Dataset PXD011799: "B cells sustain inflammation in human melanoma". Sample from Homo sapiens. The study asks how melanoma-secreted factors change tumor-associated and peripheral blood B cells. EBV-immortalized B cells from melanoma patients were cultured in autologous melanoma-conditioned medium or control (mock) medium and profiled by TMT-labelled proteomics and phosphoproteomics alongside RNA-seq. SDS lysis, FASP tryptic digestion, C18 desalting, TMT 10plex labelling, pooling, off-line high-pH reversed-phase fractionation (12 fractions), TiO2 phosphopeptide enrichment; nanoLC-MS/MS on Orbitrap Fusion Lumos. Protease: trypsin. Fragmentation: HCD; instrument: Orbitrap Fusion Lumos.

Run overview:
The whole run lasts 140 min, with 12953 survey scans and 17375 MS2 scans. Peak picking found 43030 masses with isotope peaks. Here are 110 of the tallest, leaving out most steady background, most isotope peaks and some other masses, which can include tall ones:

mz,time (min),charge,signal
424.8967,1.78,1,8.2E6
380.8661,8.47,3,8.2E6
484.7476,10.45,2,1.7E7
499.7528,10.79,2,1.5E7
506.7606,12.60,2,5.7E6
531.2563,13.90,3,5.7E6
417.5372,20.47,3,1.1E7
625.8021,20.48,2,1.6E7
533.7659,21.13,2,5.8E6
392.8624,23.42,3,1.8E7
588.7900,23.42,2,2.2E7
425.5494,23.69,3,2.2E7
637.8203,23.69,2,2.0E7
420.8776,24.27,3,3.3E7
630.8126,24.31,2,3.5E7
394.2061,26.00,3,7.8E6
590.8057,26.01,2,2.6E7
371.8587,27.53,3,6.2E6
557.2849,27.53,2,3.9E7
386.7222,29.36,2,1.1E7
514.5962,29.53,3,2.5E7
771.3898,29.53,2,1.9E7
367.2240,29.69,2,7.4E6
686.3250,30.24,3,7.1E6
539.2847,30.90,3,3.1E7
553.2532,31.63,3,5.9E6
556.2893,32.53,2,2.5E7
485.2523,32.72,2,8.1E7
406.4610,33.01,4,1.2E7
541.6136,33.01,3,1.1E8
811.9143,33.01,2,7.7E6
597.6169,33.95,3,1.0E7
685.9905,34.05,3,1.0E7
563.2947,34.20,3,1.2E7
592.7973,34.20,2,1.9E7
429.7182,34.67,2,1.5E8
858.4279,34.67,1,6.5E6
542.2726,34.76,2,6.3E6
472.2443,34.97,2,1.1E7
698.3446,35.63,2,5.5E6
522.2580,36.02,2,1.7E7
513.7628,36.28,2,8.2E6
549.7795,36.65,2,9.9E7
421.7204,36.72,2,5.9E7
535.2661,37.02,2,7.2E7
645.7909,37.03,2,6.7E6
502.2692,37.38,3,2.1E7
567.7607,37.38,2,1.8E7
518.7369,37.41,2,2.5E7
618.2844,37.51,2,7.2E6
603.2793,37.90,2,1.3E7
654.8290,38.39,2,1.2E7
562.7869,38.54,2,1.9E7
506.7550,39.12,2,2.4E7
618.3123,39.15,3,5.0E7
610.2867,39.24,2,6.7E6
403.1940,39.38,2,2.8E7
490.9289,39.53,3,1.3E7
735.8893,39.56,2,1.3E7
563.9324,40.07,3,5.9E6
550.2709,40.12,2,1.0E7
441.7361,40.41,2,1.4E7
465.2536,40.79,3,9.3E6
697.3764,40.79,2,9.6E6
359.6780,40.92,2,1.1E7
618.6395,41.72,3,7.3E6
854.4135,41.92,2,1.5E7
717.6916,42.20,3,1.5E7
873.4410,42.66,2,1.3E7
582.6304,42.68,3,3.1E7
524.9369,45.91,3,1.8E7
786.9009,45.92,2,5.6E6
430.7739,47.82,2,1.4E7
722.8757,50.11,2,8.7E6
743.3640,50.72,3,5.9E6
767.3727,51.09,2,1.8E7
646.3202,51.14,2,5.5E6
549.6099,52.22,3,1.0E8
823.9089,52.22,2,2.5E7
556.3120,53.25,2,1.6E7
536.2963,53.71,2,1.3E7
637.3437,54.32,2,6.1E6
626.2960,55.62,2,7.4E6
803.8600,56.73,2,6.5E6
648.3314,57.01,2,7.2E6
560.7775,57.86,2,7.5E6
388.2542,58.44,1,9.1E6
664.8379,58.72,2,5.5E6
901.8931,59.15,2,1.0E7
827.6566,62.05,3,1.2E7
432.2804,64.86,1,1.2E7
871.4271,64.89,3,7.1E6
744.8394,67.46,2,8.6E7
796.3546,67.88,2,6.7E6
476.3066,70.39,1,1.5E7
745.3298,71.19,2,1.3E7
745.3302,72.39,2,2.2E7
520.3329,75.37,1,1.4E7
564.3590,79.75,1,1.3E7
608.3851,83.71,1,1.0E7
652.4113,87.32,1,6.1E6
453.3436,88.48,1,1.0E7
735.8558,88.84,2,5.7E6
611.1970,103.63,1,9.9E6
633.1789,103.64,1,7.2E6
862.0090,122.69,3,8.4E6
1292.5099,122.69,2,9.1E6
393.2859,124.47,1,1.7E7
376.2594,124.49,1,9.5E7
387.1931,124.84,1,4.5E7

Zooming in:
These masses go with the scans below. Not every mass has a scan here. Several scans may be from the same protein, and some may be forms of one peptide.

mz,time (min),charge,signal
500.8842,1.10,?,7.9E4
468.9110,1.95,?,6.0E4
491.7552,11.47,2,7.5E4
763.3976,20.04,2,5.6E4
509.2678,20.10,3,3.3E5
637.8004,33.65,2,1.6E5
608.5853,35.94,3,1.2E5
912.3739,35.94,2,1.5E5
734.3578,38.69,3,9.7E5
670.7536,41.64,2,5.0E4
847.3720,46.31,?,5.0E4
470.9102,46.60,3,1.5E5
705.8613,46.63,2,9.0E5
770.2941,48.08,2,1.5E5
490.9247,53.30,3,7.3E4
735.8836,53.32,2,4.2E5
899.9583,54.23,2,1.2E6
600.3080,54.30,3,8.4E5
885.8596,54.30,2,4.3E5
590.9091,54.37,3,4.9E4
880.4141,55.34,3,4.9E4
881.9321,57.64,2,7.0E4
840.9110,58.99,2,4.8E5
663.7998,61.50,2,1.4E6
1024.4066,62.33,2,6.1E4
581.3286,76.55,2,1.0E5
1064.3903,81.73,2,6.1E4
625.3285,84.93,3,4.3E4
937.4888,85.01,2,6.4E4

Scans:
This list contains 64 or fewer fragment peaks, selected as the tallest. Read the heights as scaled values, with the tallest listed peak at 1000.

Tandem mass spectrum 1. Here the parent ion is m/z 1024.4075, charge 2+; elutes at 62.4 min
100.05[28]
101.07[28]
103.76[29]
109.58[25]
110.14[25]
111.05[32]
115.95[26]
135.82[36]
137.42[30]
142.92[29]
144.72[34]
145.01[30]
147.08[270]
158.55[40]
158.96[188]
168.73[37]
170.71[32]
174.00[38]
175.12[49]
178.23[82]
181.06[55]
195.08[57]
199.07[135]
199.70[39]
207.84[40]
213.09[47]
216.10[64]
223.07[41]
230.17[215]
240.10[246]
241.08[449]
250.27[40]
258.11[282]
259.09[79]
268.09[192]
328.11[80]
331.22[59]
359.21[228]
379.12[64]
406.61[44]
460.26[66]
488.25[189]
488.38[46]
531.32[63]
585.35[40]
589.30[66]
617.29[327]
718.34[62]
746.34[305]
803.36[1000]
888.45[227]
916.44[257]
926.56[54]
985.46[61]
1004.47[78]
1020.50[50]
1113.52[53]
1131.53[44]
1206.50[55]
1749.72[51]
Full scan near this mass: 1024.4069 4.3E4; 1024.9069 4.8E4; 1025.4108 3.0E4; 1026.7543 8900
Annotation: Q immonium (101.07); y1+ (147.08); internal SQ (216.10); cleaved tag (230.17); y2-H2O+ (258.11); y2-NH3+ (259.09); a1+ (331.22); b1+ (359.21); a2+ (460.26); b2+ (488.25); a3+ (589.30); b3+ (617.29); a4+ (718.34); b4+ (746.34); b5+ (803.36); a6+ (888.45); b6+ (916.44); b7-H2O+ (985.46); b8-H2O+ (1113.52); b8+ (1131.53)
Top hit: [TMT6plex]-EEEEGISQES[Phospho]SEEEQ
Confidence: 0.60
Next best: [TMT6plex]-EEEEGISQESS[Phospho]EEEQ 0.35
From: High mobility group protein HMG-I/HMG-Y (HMGA1, P17096)

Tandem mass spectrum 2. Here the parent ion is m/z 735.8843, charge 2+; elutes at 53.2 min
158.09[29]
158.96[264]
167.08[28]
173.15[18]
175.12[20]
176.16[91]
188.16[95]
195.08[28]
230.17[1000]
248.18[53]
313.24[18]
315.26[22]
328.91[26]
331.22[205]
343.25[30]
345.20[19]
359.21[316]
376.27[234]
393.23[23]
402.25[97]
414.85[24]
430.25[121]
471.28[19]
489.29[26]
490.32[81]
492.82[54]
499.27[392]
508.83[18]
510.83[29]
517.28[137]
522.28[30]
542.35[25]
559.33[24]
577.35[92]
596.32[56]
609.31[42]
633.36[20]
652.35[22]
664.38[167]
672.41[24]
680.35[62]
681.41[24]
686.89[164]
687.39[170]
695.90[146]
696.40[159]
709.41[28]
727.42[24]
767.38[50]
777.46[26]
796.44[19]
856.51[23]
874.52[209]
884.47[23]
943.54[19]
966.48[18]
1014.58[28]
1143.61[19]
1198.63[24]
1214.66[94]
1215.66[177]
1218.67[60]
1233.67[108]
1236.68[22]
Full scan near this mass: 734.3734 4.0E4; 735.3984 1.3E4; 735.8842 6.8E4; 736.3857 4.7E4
Annotation: cleaved tag (230.17); a1+ (331.22); b1+ (359.21); y1+ (376.27); a2+ (402.25); b2+ (430.25); y2+ (490.32); b3-H3PO4+ (499.27); y3+ (577.35); b4-H3PO4+ (596.32); y4+ (664.38); precursor-H3PO4++ (686.89); precursor-H3PO4++ M+1 (687.39); b5-H3PO4+ (709.41); y5+ (777.46); b6-H3PO4+ (796.44); y6-H2O+ (856.51); y6+ (874.52); y7-H3PO4+ (943.54); y8-H3PO4+ (1014.58)
Top hit: [TMT6plex]-EAS[Phospho]PLSSNK[TMT6plex]
Confidence: 0.99
From: Zinc finger protein 711 (ZNF711, Q9Y462)

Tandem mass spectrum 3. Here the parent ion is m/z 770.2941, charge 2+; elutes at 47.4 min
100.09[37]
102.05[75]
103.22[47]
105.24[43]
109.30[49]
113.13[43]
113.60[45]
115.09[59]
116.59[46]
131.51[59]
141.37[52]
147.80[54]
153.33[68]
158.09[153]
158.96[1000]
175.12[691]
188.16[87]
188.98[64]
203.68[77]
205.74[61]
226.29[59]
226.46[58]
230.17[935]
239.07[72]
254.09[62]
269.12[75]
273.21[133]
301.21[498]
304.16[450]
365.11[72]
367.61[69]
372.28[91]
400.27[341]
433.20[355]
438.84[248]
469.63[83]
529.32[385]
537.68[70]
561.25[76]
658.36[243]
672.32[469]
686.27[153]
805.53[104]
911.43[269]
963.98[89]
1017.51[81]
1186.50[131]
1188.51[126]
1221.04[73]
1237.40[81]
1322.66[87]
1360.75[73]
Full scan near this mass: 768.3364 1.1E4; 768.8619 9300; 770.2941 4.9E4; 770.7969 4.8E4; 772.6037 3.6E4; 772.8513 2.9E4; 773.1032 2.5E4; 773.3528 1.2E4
Annotation: E immonium (102.05); y1-NH3+ (158.09); y1+ (175.12); cleaved tag (230.17); a1+ (273.21); b1+ (301.21); y2+ (304.16); a2+ (372.28); b2+ (400.27); y3+ (433.20); b3+ (529.32); b4+ (658.36)
Top hit: [TMT6plex]-AVEES[Phospho]S[Phospho]DEER
Confidence: 0.99
From: HIRA-interacting protein 3 (HIRIP3, Q9BW71)

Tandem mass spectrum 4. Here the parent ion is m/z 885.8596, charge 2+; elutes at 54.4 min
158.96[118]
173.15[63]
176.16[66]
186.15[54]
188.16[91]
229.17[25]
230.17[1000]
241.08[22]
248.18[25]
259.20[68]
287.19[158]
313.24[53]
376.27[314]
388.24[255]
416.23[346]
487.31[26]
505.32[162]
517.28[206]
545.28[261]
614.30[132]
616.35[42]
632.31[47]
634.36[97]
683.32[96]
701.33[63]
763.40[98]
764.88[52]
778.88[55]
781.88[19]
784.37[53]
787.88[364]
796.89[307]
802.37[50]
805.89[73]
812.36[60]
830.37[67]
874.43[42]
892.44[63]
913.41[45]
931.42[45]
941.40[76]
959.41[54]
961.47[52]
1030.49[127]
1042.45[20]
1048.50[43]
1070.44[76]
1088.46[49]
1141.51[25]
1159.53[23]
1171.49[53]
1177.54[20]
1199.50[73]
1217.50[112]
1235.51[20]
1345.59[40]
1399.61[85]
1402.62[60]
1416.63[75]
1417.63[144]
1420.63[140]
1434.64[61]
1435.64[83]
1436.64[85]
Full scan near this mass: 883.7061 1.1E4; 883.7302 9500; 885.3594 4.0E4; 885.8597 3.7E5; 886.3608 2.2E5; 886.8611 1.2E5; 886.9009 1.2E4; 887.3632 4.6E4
Annotation: cleaved tag (230.17); a1+ (259.20); b1+ (287.19); y1+ (376.27); a2+ (388.24); b2+ (416.23); y2-H2O+ (487.31); y2+ (505.32); a3+ (517.28); b3+ (545.28); b4-H3PO4+ (614.30); y3-H2O+ (616.35); y3+ (634.36); y4+ (763.40); y5-H2O+ (874.43); y5+ (892.44); y6-H3PO4+ (961.47)
Top hit: [TMT6plex]-GEES[Phospho]S[Phospho]EEEEK[TMT6plex]
Confidence: 0.99
From: HIRA-interacting protein 3 (HIRIP3, Q9BW71)

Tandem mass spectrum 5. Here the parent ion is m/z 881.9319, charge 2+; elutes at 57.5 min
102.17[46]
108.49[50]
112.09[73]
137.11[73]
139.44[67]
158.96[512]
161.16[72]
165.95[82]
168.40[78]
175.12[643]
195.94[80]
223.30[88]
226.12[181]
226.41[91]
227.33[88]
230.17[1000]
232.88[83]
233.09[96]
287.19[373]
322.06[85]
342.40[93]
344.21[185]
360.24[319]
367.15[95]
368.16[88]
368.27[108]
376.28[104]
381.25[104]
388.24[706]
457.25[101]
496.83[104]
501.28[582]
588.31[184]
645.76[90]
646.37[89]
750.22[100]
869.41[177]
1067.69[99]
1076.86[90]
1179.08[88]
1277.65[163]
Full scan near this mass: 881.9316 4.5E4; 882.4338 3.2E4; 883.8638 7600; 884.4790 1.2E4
Annotation: R-NH3 immonium (112.09); y1+ (175.12); internal PQ (226.12); cleaved tag (230.17); b1+ (287.19); a2+ (360.24); b2+ (388.24); y4+ (501.28); y5+ (588.31); y8-H2O+ (869.41); y12-H3PO4+ (1277.65)
Top hit: [TMT6plex]-GTPPLT[Phospho]PSDSPQTR
Confidence: 0.55
Next best: [TMT6plex]-GTPPLTPS[Phospho]DSPQTR 0.30
From: Zinc finger CCHC domain-containing protein 8 (ZCCHC8, Q6NZY4)

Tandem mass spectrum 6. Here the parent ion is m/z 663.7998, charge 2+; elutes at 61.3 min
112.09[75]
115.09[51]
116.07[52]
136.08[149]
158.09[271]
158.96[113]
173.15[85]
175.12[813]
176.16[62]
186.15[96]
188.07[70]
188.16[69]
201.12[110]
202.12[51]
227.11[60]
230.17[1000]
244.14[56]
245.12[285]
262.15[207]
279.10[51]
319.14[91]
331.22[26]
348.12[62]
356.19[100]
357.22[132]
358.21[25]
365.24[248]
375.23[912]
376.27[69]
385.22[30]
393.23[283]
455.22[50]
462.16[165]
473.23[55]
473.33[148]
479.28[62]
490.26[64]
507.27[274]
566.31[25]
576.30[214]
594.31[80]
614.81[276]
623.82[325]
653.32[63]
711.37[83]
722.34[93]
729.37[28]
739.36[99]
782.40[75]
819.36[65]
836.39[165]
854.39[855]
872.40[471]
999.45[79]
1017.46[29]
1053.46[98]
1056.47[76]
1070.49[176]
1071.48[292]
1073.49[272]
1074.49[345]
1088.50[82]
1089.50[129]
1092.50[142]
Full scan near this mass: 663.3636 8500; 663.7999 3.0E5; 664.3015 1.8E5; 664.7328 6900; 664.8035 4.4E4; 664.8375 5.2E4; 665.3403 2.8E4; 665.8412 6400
Annotation: R-NH3 immonium (112.09); Y immonium (136.08); y1-NH3+ (158.09); y1+ (175.12); internal IS (201.12); cleaved tag (230.17); y2-H2O+ (244.14); y2-NH3+ (245.12); y2+ (262.15); internal YD (279.10); y3-H2O+ (357.22); y3-NH3+ (358.21); a1+ (365.24); y3+ (375.23); b1+ (393.23); y4-NH3+ (473.23); a2+ (479.28); y4+ (490.26); b2+ (507.27); b3-H3PO4+ (576.30); precursor-H3PO4++ (614.81); y5+ (653.32); y6-H3PO4+ (722.34); b4-H3PO4+ (739.36); y7-H3PO4+ (836.39); b5-H3PO4+ (854.39)
Top hit: [TMT6plex]-YNS[Phospho]YDISR
Confidence: 0.99
From: DENN domain-containing protein 5B (DENND5B, Q6ZUT9)

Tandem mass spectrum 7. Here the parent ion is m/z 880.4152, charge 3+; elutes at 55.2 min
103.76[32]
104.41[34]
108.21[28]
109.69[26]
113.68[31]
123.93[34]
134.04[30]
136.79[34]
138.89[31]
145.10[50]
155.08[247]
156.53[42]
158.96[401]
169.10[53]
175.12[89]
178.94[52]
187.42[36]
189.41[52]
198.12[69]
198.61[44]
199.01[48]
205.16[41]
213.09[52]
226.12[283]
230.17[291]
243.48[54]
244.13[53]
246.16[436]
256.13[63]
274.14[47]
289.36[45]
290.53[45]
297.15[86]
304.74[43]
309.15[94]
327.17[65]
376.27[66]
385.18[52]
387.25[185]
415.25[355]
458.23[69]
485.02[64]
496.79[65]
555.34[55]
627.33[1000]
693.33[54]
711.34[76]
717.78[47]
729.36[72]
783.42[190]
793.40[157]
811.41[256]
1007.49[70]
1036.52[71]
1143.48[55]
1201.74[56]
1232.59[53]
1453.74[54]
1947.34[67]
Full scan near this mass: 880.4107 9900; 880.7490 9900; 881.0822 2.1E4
Annotation: internal PG (155.08); internal AP (169.10); y1+ (175.12); internal QP-CO (198.12); internal PD (213.09); internal QP (226.12); cleaved tag (230.17); internal ATA (244.13); y2+ (246.16); internal TPG (256.13); internal TAT (274.14); internal PAQ (297.15); internal PGAT (327.17); a3+ (387.25); b3+ (415.25); y4+ (458.23); b5+ (627.33); y7-H3PO4+ (711.34); a7+ (783.42); b7-H2O+ (793.40); b7+ (811.41); y10-H3PO4+ (1007.49); b10+ (1036.52); y13-H3PO4+ (1232.59)
Top hit: [TMT6plex]-GGAPDPSPGATATPGAPAQPSS[Phospho]PDAR
Confidence: 0.60
Next best: [TMT6plex]-GGAPDPSPGATATPGAPAQPS[Phospho]SPDAR 0.25
From: Zinc finger and BTB domain-containing protein 7A (ZBTB7A, O95365)

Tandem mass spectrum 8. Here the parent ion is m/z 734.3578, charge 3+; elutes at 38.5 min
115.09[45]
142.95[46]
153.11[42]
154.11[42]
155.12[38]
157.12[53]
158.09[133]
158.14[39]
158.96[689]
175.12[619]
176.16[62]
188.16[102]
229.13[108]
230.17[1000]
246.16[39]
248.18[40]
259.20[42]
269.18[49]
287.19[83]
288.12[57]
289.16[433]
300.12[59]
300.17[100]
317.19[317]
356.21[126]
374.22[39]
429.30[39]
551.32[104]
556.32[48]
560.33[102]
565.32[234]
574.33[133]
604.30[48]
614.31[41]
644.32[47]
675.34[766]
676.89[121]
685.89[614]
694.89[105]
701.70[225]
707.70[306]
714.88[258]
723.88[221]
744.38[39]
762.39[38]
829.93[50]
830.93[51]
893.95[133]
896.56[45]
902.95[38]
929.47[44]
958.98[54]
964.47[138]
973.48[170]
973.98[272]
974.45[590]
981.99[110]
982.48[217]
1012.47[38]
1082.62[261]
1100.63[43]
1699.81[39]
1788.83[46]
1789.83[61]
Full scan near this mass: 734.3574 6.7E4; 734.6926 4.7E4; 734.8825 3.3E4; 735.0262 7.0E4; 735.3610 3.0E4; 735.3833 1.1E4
Annotation: y1-NH3+ (158.09); y1+ (175.12); y2-NH3+ (229.13); cleaved tag (230.17); y2+ (246.16); a1+ (259.20); b1+ (287.19); internal ASE (288.12); internal PSD (300.12); y3-NH3+ (300.17); y3+ (317.19); b2-H2O+ (356.21); b2+ (374.22); b9-H3PO4++ (565.32); y6+ (604.30); b9++ (614.31); b6-H3PO4+ (644.32); y7+ (675.34); precursor-H3PO4+++ (701.70); b12-H3PO4++ (714.88); y16++ (830.93); b16-H3PO4++ (893.95); b17-H3PO4++ (929.47); y10+ (974.45)
Top hit: [TMT6plex]-GSS[Phospho]GGSGAK[TMT6plex]PSDAASEAAR
Confidence: 0.75
Next best: [TMT6plex]-GS[Phospho]SGGSGAK[TMT6plex]PSDAASEAAR 0.10; [TMT6plex]-GSSGGS[Phospho]GAK[TMT6plex]PSDAASEAAR 0.10
From: Eukaryotic translation initiation factor 4 gamma 1 (EIF4G1, Q04637)

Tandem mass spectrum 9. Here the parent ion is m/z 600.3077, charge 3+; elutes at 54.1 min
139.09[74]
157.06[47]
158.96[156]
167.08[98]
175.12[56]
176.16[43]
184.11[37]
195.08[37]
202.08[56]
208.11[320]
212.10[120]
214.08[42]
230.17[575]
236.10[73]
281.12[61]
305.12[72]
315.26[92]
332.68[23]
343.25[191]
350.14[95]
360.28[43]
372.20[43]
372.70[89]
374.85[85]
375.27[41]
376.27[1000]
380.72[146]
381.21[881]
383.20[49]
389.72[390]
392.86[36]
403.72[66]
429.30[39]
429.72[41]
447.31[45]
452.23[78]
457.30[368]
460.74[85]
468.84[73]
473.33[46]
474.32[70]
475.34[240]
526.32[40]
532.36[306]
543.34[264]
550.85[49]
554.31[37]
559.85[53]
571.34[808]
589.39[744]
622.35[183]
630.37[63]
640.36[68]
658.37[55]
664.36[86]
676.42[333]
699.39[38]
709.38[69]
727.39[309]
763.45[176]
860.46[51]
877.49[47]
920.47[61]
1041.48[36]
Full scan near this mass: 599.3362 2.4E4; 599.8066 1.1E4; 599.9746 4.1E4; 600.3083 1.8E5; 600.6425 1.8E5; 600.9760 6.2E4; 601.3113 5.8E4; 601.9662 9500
Annotation: internal PN-CO (184.11); internal NS (202.08); internal PN (212.10); cleaved tag (230.17); a1+ (315.26); b1+ (343.25); y1+ (376.27); a2+ (429.30); b2+ (457.30); y2+ (475.34); y3+ (532.36); a3+ (543.34); b3-NH3+ (554.31); b3+ (571.34); y4+ (589.39); a4+ (630.37); b4-H2O+ (640.36); b4+ (658.37); y5+ (676.42); b5-H3PO4+ (727.39); y6+ (763.45); y7-NH3+ (860.46); y7+ (877.49)
Top hit: [TMT6plex]-LNNSS[Phospho]PNSSGGVK[TMT6plex]
Confidence: 0.98
From: RNA polymerase II elongation factor ELL2 (ELL2, O00472)

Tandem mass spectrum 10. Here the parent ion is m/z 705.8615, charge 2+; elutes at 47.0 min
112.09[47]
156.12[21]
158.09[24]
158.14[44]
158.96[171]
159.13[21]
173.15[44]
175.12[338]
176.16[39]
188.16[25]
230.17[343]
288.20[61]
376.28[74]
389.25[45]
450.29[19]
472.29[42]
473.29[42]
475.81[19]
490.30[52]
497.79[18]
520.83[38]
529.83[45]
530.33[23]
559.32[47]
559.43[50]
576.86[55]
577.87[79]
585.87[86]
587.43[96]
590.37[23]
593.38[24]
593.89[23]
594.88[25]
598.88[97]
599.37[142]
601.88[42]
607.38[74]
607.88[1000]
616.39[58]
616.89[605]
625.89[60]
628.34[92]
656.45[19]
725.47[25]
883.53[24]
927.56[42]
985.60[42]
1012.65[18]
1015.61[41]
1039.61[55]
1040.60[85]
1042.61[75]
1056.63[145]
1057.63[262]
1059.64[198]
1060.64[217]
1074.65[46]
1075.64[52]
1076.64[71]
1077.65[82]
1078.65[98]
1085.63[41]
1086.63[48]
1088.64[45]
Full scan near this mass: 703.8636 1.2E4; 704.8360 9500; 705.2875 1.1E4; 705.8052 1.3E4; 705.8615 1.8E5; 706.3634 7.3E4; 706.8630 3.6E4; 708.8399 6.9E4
Annotation: R-NH3 immonium (112.09); y1-NH3+ (158.09); y1+ (175.12); cleaved tag (230.17); y2+ (288.20); y3+ (389.25); y4-H2O+ (472.29); y4+ (490.30); y5-H3PO4+ (559.32); a1+ (559.43); b1+ (587.43); b2-H3PO4+ (656.45)
Top hit: [TMT6plex]-K[TMT6plex]S[Phospho]S[Phospho]TTLR
Confidence: 0.70
Next best: [TMT6plex]-K[TMT6plex]S[Phospho]ST[Phospho]TLR 0.20
From: Serine/threonine-protein kinase D2 (PRKD2, Q9BZL6)

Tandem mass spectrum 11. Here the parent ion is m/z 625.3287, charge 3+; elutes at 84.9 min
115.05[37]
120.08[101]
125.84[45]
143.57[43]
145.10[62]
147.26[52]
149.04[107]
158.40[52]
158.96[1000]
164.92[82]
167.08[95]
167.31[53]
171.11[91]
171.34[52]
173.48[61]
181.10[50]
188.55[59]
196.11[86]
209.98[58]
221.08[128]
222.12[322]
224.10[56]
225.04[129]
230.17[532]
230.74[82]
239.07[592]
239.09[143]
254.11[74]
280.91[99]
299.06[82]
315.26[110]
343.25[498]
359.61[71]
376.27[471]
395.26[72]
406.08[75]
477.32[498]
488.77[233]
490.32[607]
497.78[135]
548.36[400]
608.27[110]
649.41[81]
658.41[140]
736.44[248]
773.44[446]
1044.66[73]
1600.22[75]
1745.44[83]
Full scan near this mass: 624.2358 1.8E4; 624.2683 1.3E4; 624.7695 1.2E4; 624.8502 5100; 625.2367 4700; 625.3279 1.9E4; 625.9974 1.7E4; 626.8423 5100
Annotation: F immonium (120.08); cleaved tag (230.17); a1+ (315.26); b1+ (343.25); y1+ (376.27); y2+ (477.32); b2+ (490.32); y3+ (548.36); y4+ (649.41); b4+ (658.41); y5+ (736.44); b5+ (773.44)
Top hit: [TMT6plex]-LFPADTS[Phospho]PSTATK[TMT6plex]
Confidence: 0.90
Next best: [TMT6plex]-LFPADT[Phospho]SPSTATK[TMT6plex] 0.05
From: Zinc finger CCHC domain-containing protein 8 (ZCCHC8, Q6NZY4)

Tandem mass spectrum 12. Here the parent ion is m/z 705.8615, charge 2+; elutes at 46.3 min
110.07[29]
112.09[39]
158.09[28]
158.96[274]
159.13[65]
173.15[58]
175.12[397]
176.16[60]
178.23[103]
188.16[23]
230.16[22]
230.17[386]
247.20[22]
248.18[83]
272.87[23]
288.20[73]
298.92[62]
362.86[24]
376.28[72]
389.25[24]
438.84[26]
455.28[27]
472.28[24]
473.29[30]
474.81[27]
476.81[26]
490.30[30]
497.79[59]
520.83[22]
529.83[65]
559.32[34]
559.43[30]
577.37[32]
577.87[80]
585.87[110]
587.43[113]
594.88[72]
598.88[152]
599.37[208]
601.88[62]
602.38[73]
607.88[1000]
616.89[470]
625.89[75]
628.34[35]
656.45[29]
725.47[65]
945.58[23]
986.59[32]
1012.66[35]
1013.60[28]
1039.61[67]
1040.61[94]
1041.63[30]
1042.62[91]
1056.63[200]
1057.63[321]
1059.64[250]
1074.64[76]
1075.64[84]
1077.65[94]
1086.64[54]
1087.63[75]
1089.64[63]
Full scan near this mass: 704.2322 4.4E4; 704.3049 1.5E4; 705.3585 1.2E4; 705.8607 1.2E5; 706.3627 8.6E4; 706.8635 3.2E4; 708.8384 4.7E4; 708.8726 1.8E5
Annotation: R-NH3 immonium (112.09); y1-NH3+ (158.09); y1+ (175.12); cleaved tag (230.17); y2+ (288.20); y3+ (389.25); y4-H2O+ (472.28); y4+ (490.30); y5-H3PO4+ (559.32); a1+ (559.43); b1+ (587.43); b2-H3PO4+ (656.45)
Top hit: [TMT6plex]-K[TMT6plex]S[Phospho]S[Phospho]TTLR
Confidence: 0.80
Next best: [TMT6plex]-K[TMT6plex]S[Phospho]ST[Phospho]TLR 0.10
From: Serine/threonine-protein kinase D2 (PRKD2, Q9BZL6)

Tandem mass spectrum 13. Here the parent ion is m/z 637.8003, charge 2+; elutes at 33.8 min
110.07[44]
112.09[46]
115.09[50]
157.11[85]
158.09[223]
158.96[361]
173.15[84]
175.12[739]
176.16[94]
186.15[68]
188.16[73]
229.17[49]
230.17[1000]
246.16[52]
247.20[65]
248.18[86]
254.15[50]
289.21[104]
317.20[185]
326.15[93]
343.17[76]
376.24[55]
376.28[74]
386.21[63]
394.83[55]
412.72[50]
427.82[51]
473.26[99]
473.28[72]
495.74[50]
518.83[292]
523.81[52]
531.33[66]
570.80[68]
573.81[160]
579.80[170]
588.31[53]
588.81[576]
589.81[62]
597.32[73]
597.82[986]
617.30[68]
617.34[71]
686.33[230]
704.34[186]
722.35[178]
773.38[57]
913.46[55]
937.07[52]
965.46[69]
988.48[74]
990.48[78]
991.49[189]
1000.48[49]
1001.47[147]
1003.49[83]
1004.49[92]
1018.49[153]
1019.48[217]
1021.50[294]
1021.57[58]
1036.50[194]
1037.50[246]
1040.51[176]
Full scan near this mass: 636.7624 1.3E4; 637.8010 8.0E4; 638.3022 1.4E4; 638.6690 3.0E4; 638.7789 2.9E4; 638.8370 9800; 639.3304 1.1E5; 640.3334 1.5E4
Annotation: R-NH3 immonium (112.09); y1-H2O+ (157.11); y1-NH3+ (158.09); y1+ (175.12); cleaved tag (230.17); y2+ (246.16); a1+ (289.21); b1+ (317.20); y3-NH3+ (343.17); a2+ (376.24); b3-H3PO4+ (473.26); y4+ (473.28); precursor-H3PO4++ (588.81); b5-H3PO4+ (617.30); y6+ (617.34); b6-H3PO4+ (704.34); y8-H3PO4+ (773.38)
Top hit: [TMT6plex]-SSS[Phospho]SGSLNAR
Confidence: 0.50
Next best: [TMT6plex]-SSSS[Phospho]GSLNAR 0.25; [TMT6plex]-SS[Phospho]SSGSLNAR 0.15; [TMT6plex]-SSSSGS[Phospho]LNAR 0.05
From: Coiled-coil domain-containing protein 186 (CCDC186, Q7Z3E2)

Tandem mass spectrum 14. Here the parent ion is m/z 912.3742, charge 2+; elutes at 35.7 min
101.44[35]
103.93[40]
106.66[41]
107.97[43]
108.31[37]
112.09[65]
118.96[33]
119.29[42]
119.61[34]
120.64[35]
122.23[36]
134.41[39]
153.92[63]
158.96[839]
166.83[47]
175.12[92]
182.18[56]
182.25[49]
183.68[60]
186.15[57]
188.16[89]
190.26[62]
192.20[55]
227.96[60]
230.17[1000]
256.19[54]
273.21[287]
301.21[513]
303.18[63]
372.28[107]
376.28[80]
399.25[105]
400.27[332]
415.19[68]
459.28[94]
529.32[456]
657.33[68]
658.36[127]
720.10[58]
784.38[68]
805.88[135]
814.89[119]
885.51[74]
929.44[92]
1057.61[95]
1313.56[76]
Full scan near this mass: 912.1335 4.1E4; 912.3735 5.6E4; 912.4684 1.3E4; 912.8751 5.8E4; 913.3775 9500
Against scan 3, this peptide measures about 284.16 Da heavier. The peaks in common include that scan's b1+, b2+, b3+, b4+ and y1+.
Annotation: R-NH3 immonium (112.09); y1+ (175.12); cleaved tag (230.17); a1+ (273.21); b1+ (301.21); y2+ (303.18); a2+ (372.28); b2+ (400.27); internal EER (415.19); y3+ (459.28); b3+ (529.32); b4+ (658.36)
Top hit: [TMT6plex]-AVEES[Phospho]S[Phospho]DEERQR
Confidence: 0.99
From: HIRA-interacting protein 3 (HIRIP3, Q9BW71)

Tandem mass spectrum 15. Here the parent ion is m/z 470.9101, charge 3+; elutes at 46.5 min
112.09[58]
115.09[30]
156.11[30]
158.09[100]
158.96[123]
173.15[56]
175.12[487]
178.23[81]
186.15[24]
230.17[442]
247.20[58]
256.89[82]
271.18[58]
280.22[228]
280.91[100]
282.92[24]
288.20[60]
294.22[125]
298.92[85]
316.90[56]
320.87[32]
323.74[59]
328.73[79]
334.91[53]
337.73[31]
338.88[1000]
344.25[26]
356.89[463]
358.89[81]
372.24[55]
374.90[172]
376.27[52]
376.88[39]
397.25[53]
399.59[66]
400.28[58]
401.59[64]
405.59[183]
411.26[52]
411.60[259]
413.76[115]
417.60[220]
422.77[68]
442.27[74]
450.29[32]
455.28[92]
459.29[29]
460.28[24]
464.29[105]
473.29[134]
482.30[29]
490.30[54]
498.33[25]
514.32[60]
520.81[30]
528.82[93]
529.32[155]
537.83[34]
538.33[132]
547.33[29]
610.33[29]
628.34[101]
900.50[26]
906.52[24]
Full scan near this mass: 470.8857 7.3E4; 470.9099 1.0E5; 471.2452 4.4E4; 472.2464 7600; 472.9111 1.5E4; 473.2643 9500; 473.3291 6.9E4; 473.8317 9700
Annotation: R-NH3 immonium (112.09); y1-NH3+ (158.09); y1+ (175.12); cleaved tag (230.17); y2-NH3+ (271.18); y2+ (288.20); b1++ (294.22); b2-H3PO4++ (328.73); y4+ (490.30)
Top hit: [TMT6plex]-K[TMT6plex]S[Phospho]S[Phospho]TTLR
Confidence: 0.55
Next best: [TMT6plex]-K[TMT6plex]S[Phospho]STT[Phospho]LR 0.20; [TMT6plex]-K[TMT6plex]SS[Phospho]TT[Phospho]LR 0.10
From: Serine/threonine-protein kinase D2 (PRKD2, Q9BZL6), if the peptide is right

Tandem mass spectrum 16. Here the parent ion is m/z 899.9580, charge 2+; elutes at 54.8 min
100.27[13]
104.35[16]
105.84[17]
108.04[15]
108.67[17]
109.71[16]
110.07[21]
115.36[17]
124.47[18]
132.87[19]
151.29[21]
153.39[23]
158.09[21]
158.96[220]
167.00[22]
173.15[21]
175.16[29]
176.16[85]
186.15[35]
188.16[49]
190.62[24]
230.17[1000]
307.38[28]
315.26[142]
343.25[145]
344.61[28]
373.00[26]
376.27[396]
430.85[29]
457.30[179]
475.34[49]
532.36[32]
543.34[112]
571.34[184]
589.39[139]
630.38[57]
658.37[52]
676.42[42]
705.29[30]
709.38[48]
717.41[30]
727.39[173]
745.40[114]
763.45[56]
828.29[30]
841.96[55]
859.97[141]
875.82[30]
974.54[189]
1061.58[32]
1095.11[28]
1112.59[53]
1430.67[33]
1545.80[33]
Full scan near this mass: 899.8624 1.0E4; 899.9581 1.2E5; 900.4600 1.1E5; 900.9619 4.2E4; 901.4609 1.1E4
Same neutral mass as scan 9, in a different charge state. Recurring here: scan 9's b3+, b4+, y1+, y2+, y3+, y4+, y5+ and y6+.
Annotation: cleaved tag (230.17); a1+ (315.26); b1+ (343.25); y1+ (376.27); b2+ (457.30); y2+ (475.34); y3+ (532.36); a3+ (543.34); b3+ (571.34); y4+ (589.39); a4+ (630.38); b4+ (658.37); y5+ (676.42); b5-H3PO4+ (727.39); y6+ (763.45); y8+ (974.54)
Top hit: [TMT6plex]-LNNSS[Phospho]PNSSGGVK[TMT6plex]
Confidence: 0.90
Next best: [TMT6plex]-LNNS[Phospho]SPNSSGGVK[TMT6plex] 0.05
From: RNA polymerase II elongation factor ELL2 (ELL2, O00472)

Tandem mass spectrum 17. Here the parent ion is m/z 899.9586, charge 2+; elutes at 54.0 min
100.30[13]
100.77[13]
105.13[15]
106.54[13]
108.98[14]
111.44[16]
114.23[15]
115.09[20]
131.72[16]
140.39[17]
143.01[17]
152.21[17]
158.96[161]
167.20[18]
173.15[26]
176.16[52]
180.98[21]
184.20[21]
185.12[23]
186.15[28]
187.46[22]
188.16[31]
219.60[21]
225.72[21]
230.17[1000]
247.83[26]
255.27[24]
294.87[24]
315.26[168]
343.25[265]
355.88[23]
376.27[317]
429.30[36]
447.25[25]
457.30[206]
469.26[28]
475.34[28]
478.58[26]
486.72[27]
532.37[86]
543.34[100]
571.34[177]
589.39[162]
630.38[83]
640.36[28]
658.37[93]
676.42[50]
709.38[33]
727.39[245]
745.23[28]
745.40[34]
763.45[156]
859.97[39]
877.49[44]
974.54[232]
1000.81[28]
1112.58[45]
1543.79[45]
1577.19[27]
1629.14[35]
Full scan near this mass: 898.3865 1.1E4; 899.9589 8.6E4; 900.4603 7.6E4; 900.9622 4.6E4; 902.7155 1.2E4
The same precursor as scan 16. Recurring here: scan 16's b4+, y1+, y2+, y3+, y4+, y5+, y6+ and y8+.
Annotation: cleaved tag (230.17); a1+ (315.26); b1+ (343.25); y1+ (376.27); a2+ (429.30); b2+ (457.30); y2+ (475.34); y3+ (532.37); a3+ (543.34); b3+ (571.34); y4+ (589.39); a4+ (630.38); b4-H2O+ (640.36); b4+ (658.37); y5+ (676.42); b5-H3PO4+ (727.39); y6+ (763.45); y7+ (877.49); y8+ (974.54)
Top hit: [TMT6plex]-LNNSS[Phospho]PNSSGGVK[TMT6plex]
Confidence: 0.99
From: RNA polymerase II elongation factor ELL2 (ELL2, O00472)

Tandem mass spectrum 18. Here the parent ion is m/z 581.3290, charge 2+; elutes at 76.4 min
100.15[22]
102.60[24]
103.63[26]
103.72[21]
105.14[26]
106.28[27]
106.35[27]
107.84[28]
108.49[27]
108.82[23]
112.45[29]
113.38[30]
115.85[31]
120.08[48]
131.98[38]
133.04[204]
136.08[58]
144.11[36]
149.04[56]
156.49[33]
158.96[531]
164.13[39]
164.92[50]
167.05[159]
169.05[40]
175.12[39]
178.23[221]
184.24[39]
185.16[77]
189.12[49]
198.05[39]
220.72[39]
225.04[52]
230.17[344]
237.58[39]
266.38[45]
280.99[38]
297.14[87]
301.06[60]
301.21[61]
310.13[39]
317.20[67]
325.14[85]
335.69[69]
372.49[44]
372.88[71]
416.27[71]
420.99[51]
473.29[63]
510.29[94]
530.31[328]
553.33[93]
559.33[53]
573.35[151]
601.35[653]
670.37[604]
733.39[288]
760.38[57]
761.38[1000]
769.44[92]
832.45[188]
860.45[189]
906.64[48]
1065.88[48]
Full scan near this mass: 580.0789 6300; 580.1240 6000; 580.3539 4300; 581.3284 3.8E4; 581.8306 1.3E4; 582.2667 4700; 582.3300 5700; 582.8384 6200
Annotation: C(cam) immonium (133.04); y2+ (189.12); cleaved tag (230.17); b1+ (317.20); b2+ (416.27); b3+ (473.29); b4+ (530.31); a5+ (573.35); b5+ (601.35); a6+ (733.39); b6+ (761.38); a7+ (832.45); b7+ (860.45)
Top hit: [TMT6plex]-SVGGAC[Carbamidomethyl]VLVA
Confidence: 0.99
From: Large ribosomal subunit protein uL15 (RPL27A, P46776)

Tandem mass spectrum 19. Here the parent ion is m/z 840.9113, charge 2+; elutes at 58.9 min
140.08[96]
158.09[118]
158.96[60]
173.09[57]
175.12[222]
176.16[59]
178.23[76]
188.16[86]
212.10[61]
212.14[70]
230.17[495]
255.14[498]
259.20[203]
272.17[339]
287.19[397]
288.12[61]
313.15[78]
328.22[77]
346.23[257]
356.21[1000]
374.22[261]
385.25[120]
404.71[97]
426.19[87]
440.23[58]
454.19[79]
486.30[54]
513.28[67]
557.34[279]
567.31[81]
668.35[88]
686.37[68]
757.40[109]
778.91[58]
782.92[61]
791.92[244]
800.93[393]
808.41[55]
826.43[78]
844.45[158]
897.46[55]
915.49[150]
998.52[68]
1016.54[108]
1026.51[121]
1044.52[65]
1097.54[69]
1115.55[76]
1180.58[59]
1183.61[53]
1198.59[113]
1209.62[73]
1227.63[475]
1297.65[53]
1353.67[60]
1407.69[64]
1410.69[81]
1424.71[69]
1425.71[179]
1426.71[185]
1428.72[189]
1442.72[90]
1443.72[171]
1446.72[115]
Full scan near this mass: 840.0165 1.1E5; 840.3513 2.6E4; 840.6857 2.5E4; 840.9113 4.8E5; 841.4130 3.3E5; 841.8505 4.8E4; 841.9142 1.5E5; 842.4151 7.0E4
Annotation: y1-NH3+ (158.09); internal TA (173.09); y1+ (175.12); internal PN (212.10); cleaved tag (230.17); y2-NH3+ (255.14); a1+ (259.20); y2+ (272.17); b1+ (287.19); internal SAE (288.12); internal PNT (313.15); b2-H3PO4+ (356.21); y3+ (385.25); a2+ (426.19); b2+ (454.19); y4+ (486.30); y5+ (557.34); b4-H3PO4+ (567.31); b5-H3PO4+ (668.35); precursor-H3PO4++ (791.92); b7-H3PO4+ (826.43); y8+ (844.45); b8-H3PO4+ (897.46); y9+ (915.49); y10-H2O+ (998.52); y10+ (1016.54); b9-H3PO4+ (1026.51); b10-H3PO4+ (1097.54); b11-H3PO4+ (1198.59); y12-H2O+ (1209.62); y12+ (1227.63)
Top hit: [TMT6plex]-GS[Phospho]PNTASAEATLPR
Confidence: 0.99
From: Integrator complex assembly factor BRAT1 (BRAT1, Q6PJG6)

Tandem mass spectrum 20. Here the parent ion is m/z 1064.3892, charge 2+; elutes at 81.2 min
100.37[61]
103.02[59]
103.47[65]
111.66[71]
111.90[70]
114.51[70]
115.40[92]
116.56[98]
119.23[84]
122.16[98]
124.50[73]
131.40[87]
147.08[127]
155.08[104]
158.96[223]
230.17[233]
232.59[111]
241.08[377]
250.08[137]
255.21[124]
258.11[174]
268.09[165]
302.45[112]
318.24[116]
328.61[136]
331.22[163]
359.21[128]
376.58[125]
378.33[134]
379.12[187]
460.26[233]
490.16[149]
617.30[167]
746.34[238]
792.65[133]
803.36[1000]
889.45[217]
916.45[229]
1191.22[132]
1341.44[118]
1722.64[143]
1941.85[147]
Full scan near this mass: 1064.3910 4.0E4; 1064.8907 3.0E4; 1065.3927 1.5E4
Annotation: y1+ (147.08); cleaved tag (230.17); y2-H2O+ (258.11); a1+ (331.22); b1+ (359.21); a2+ (460.26); b3+ (617.30); b4+ (746.34); b5+ (803.36); b6+ (916.45)
Top hit: [TMT6plex]-EEEEGIS[Phospho]QES[Phospho]SEEEQ
Confidence: 0.35
Next best: [TMT6plex]-EEEEGIS[Phospho]QESS[Phospho]EEEQ 0.35; [TMT6plex]-EEEEGISQES[Phospho]S[Phospho]EEEQ 0.15
From: High mobility group protein HMG-I/HMG-Y (HMGA1, P17096)

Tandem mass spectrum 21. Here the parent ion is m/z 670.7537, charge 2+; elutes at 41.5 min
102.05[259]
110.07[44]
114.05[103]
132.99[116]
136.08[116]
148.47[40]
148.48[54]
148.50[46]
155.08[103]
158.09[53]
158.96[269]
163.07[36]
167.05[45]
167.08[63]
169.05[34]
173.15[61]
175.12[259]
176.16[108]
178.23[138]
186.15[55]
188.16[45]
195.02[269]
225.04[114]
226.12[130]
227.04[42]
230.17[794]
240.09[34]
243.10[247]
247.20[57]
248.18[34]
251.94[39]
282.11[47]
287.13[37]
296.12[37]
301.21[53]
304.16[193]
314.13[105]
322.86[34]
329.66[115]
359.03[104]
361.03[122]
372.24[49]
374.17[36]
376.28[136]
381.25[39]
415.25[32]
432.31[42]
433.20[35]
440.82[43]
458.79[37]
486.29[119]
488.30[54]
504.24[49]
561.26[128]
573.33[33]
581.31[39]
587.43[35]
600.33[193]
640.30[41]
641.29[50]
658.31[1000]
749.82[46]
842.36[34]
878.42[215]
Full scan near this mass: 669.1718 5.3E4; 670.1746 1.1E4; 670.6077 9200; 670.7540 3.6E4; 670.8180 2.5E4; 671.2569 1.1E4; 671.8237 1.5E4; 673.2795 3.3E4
Annotation: E immonium (102.05); b1+ (114.05); y1-NH3+ (158.09); y1+ (175.12); internal PGA (226.12); b2+ (243.10); y2-NH3+ (287.13); b3-H2O+ (296.12); y2+ (304.16); b3+ (314.13); y6++ (329.66); y3+ (433.20); y4+ (504.24); y5+ (561.26); y6-H2O+ (640.30); y6-NH3+ (641.29); y6+ (658.31); y8-H3PO4+ (842.36)
Top hit: [Acetyl]-AEASS[Phospho]DPGAEER
Confidence: 0.65
Next best: [Acetyl]-AEAS[Phospho]SDPGAEER 0.35
From: Lymphocyte-specific protein 1 (LSP1, P33241)

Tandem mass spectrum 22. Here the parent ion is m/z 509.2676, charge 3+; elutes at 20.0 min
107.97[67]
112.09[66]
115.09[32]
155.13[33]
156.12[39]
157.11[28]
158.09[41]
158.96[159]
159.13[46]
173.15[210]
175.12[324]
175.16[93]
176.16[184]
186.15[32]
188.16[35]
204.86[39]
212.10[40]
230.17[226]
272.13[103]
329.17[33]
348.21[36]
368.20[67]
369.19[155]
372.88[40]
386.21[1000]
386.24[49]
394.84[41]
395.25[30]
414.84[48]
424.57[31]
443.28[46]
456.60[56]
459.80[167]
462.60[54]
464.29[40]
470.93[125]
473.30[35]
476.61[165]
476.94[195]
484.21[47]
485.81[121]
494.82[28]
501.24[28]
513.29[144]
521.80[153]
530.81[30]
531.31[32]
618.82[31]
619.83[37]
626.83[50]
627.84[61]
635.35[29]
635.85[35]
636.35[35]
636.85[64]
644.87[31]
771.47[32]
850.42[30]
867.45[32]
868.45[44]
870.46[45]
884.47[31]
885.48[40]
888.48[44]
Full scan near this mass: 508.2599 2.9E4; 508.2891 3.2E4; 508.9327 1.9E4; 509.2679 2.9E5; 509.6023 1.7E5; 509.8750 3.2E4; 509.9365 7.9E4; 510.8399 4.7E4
Annotation: R-NH3 immonium (112.09); y1-H2O+ (157.11); y1-NH3+ (158.09); y1+ (175.12); cleaved tag (230.17); y2-NH3+ (272.13); y5++ (329.17); y3-H2O+ (368.20); y3-NH3+ (369.19); y3+ (386.21); b3-H3PO4++ (386.24); b4-H3PO4++ (464.29); precursor-H3PO4+++ (476.61); precursor-H3PO4+++ M+1 (476.94); y4-NH3+ (484.21); y4+ (501.24); b5-H3PO4++ (521.80); b3-H3PO4+ (771.47)
Top hit: [TMT6plex]-S[Phospho]K[TMT6plex]DRDPNR
Confidence: 0.99
From: RNA-binding protein 27 (RBM27, Q9P2N5)

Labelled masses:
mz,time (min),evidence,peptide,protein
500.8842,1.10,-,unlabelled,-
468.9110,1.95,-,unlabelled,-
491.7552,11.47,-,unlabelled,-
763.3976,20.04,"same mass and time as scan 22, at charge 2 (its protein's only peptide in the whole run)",[TMT6plex]-S[Phospho]K[TMT6plex]DRDPNR,RBM27 (rests on one peptide)
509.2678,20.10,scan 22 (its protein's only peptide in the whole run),[TMT6plex]-S[Phospho]K[TMT6plex]DRDPNR,RBM27 (rests on one peptide)
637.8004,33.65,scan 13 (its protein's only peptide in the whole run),[TMT6plex]-SSS[Phospho]SGSLNAR (site uncertain),CCDC186 (rests on one peptide)
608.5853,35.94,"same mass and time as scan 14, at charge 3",[TMT6plex]-AVEES[Phospho]S[Phospho]DEERQR,HIRIP3
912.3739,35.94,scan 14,[TMT6plex]-AVEES[Phospho]S[Phospho]DEERQR,HIRIP3
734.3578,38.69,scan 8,[TMT6plex]-GSS[Phospho]GGSGAK[TMT6plex]PSDAASEAAR (site uncertain),EIF4G1
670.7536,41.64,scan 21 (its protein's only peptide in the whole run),[Acetyl]-AEASS[Phospho]DPGAEER (site uncertain),LSP1 (rests on one peptide)
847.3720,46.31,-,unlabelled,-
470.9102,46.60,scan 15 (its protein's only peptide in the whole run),[TMT6plex]-K[TMT6plex]S[Phospho]S[Phospho]TTLR (uncertain),"PRKD2, if the peptide is right (rests on one peptide)"
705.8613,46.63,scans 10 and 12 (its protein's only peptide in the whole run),[TMT6plex]-K[TMT6plex]S[Phospho]S[Phospho]TTLR (site uncertain),PRKD2 (rests on one peptide)
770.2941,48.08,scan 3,[TMT6plex]-AVEES[Phospho]S[Phospho]DEER,HIRIP3
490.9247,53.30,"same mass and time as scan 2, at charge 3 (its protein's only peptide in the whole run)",[TMT6plex]-EAS[Phospho]PLSSNK[TMT6plex],ZNF711 (rests on one peptide)
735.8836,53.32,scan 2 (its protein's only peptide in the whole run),[TMT6plex]-EAS[Phospho]PLSSNK[TMT6plex],ZNF711 (rests on one peptide)
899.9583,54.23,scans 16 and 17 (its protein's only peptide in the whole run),[TMT6plex]-LNNSS[Phospho]PNSSGGVK[TMT6plex],ELL2 (rests on one peptide)
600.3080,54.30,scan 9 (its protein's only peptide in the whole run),[TMT6plex]-LNNSS[Phospho]PNSSGGVK[TMT6plex],ELL2 (rests on one peptide)
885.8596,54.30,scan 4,[TMT6plex]-GEES[Phospho]S[Phospho]EEEEK[TMT6plex],HIRIP3
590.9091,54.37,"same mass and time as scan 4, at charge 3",[TMT6plex]-GEES[Phospho]S[Phospho]EEEEK[TMT6plex],HIRIP3
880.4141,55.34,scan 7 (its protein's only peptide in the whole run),[TMT6plex]-GGAPDPSPGATATPGAPAQPSS[Phospho]PDAR (site uncertain),ZBTB7A (rests on one peptide)
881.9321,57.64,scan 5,[TMT6plex]-GTPPLT[Phospho]PSDSPQTR (site uncertain),ZCCHC8
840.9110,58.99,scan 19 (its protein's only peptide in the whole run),[TMT6plex]-GS[Phospho]PNTASAEATLPR,BRAT1 (rests on one peptide)
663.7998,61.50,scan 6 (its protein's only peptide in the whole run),[TMT6plex]-YNS[Phospho]YDISR,DENND5B (rests on one peptide)
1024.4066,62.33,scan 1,[TMT6plex]-EEEEGISQES[Phospho]SEEEQ (site uncertain),HMGA1
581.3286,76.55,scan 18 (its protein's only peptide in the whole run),[TMT6plex]-SVGGAC[Carbamidomethyl]VLVA,RPL27A (rests on one peptide)
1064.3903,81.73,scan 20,[TMT6plex]-EEEEGIS[Phospho]QES[Phospho]SEEEQ (site uncertain),HMGA1
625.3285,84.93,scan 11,[TMT6plex]-LFPADTS[Phospho]PSTATK[TMT6plex] (site uncertain),ZCCHC8
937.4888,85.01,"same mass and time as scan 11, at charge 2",[TMT6plex]-LFPADTS[Phospho]PSTATK[TMT6plex] (site uncertain),ZCCHC8

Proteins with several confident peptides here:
- Scans 3, 4 and 14: 3 peptides of HIRA-interacting protein 3 (HIRIP3, Q9BW71). These scans cover residues 138-149 and 156-165 of its 556 residues.
- Scans 5 and 11: 2 peptides of Zinc finger CCHC domain-containing protein 8 (ZCCHC8, Q6NZY4). These scans cover residues 491-504 and 643-655 of its 707 residues.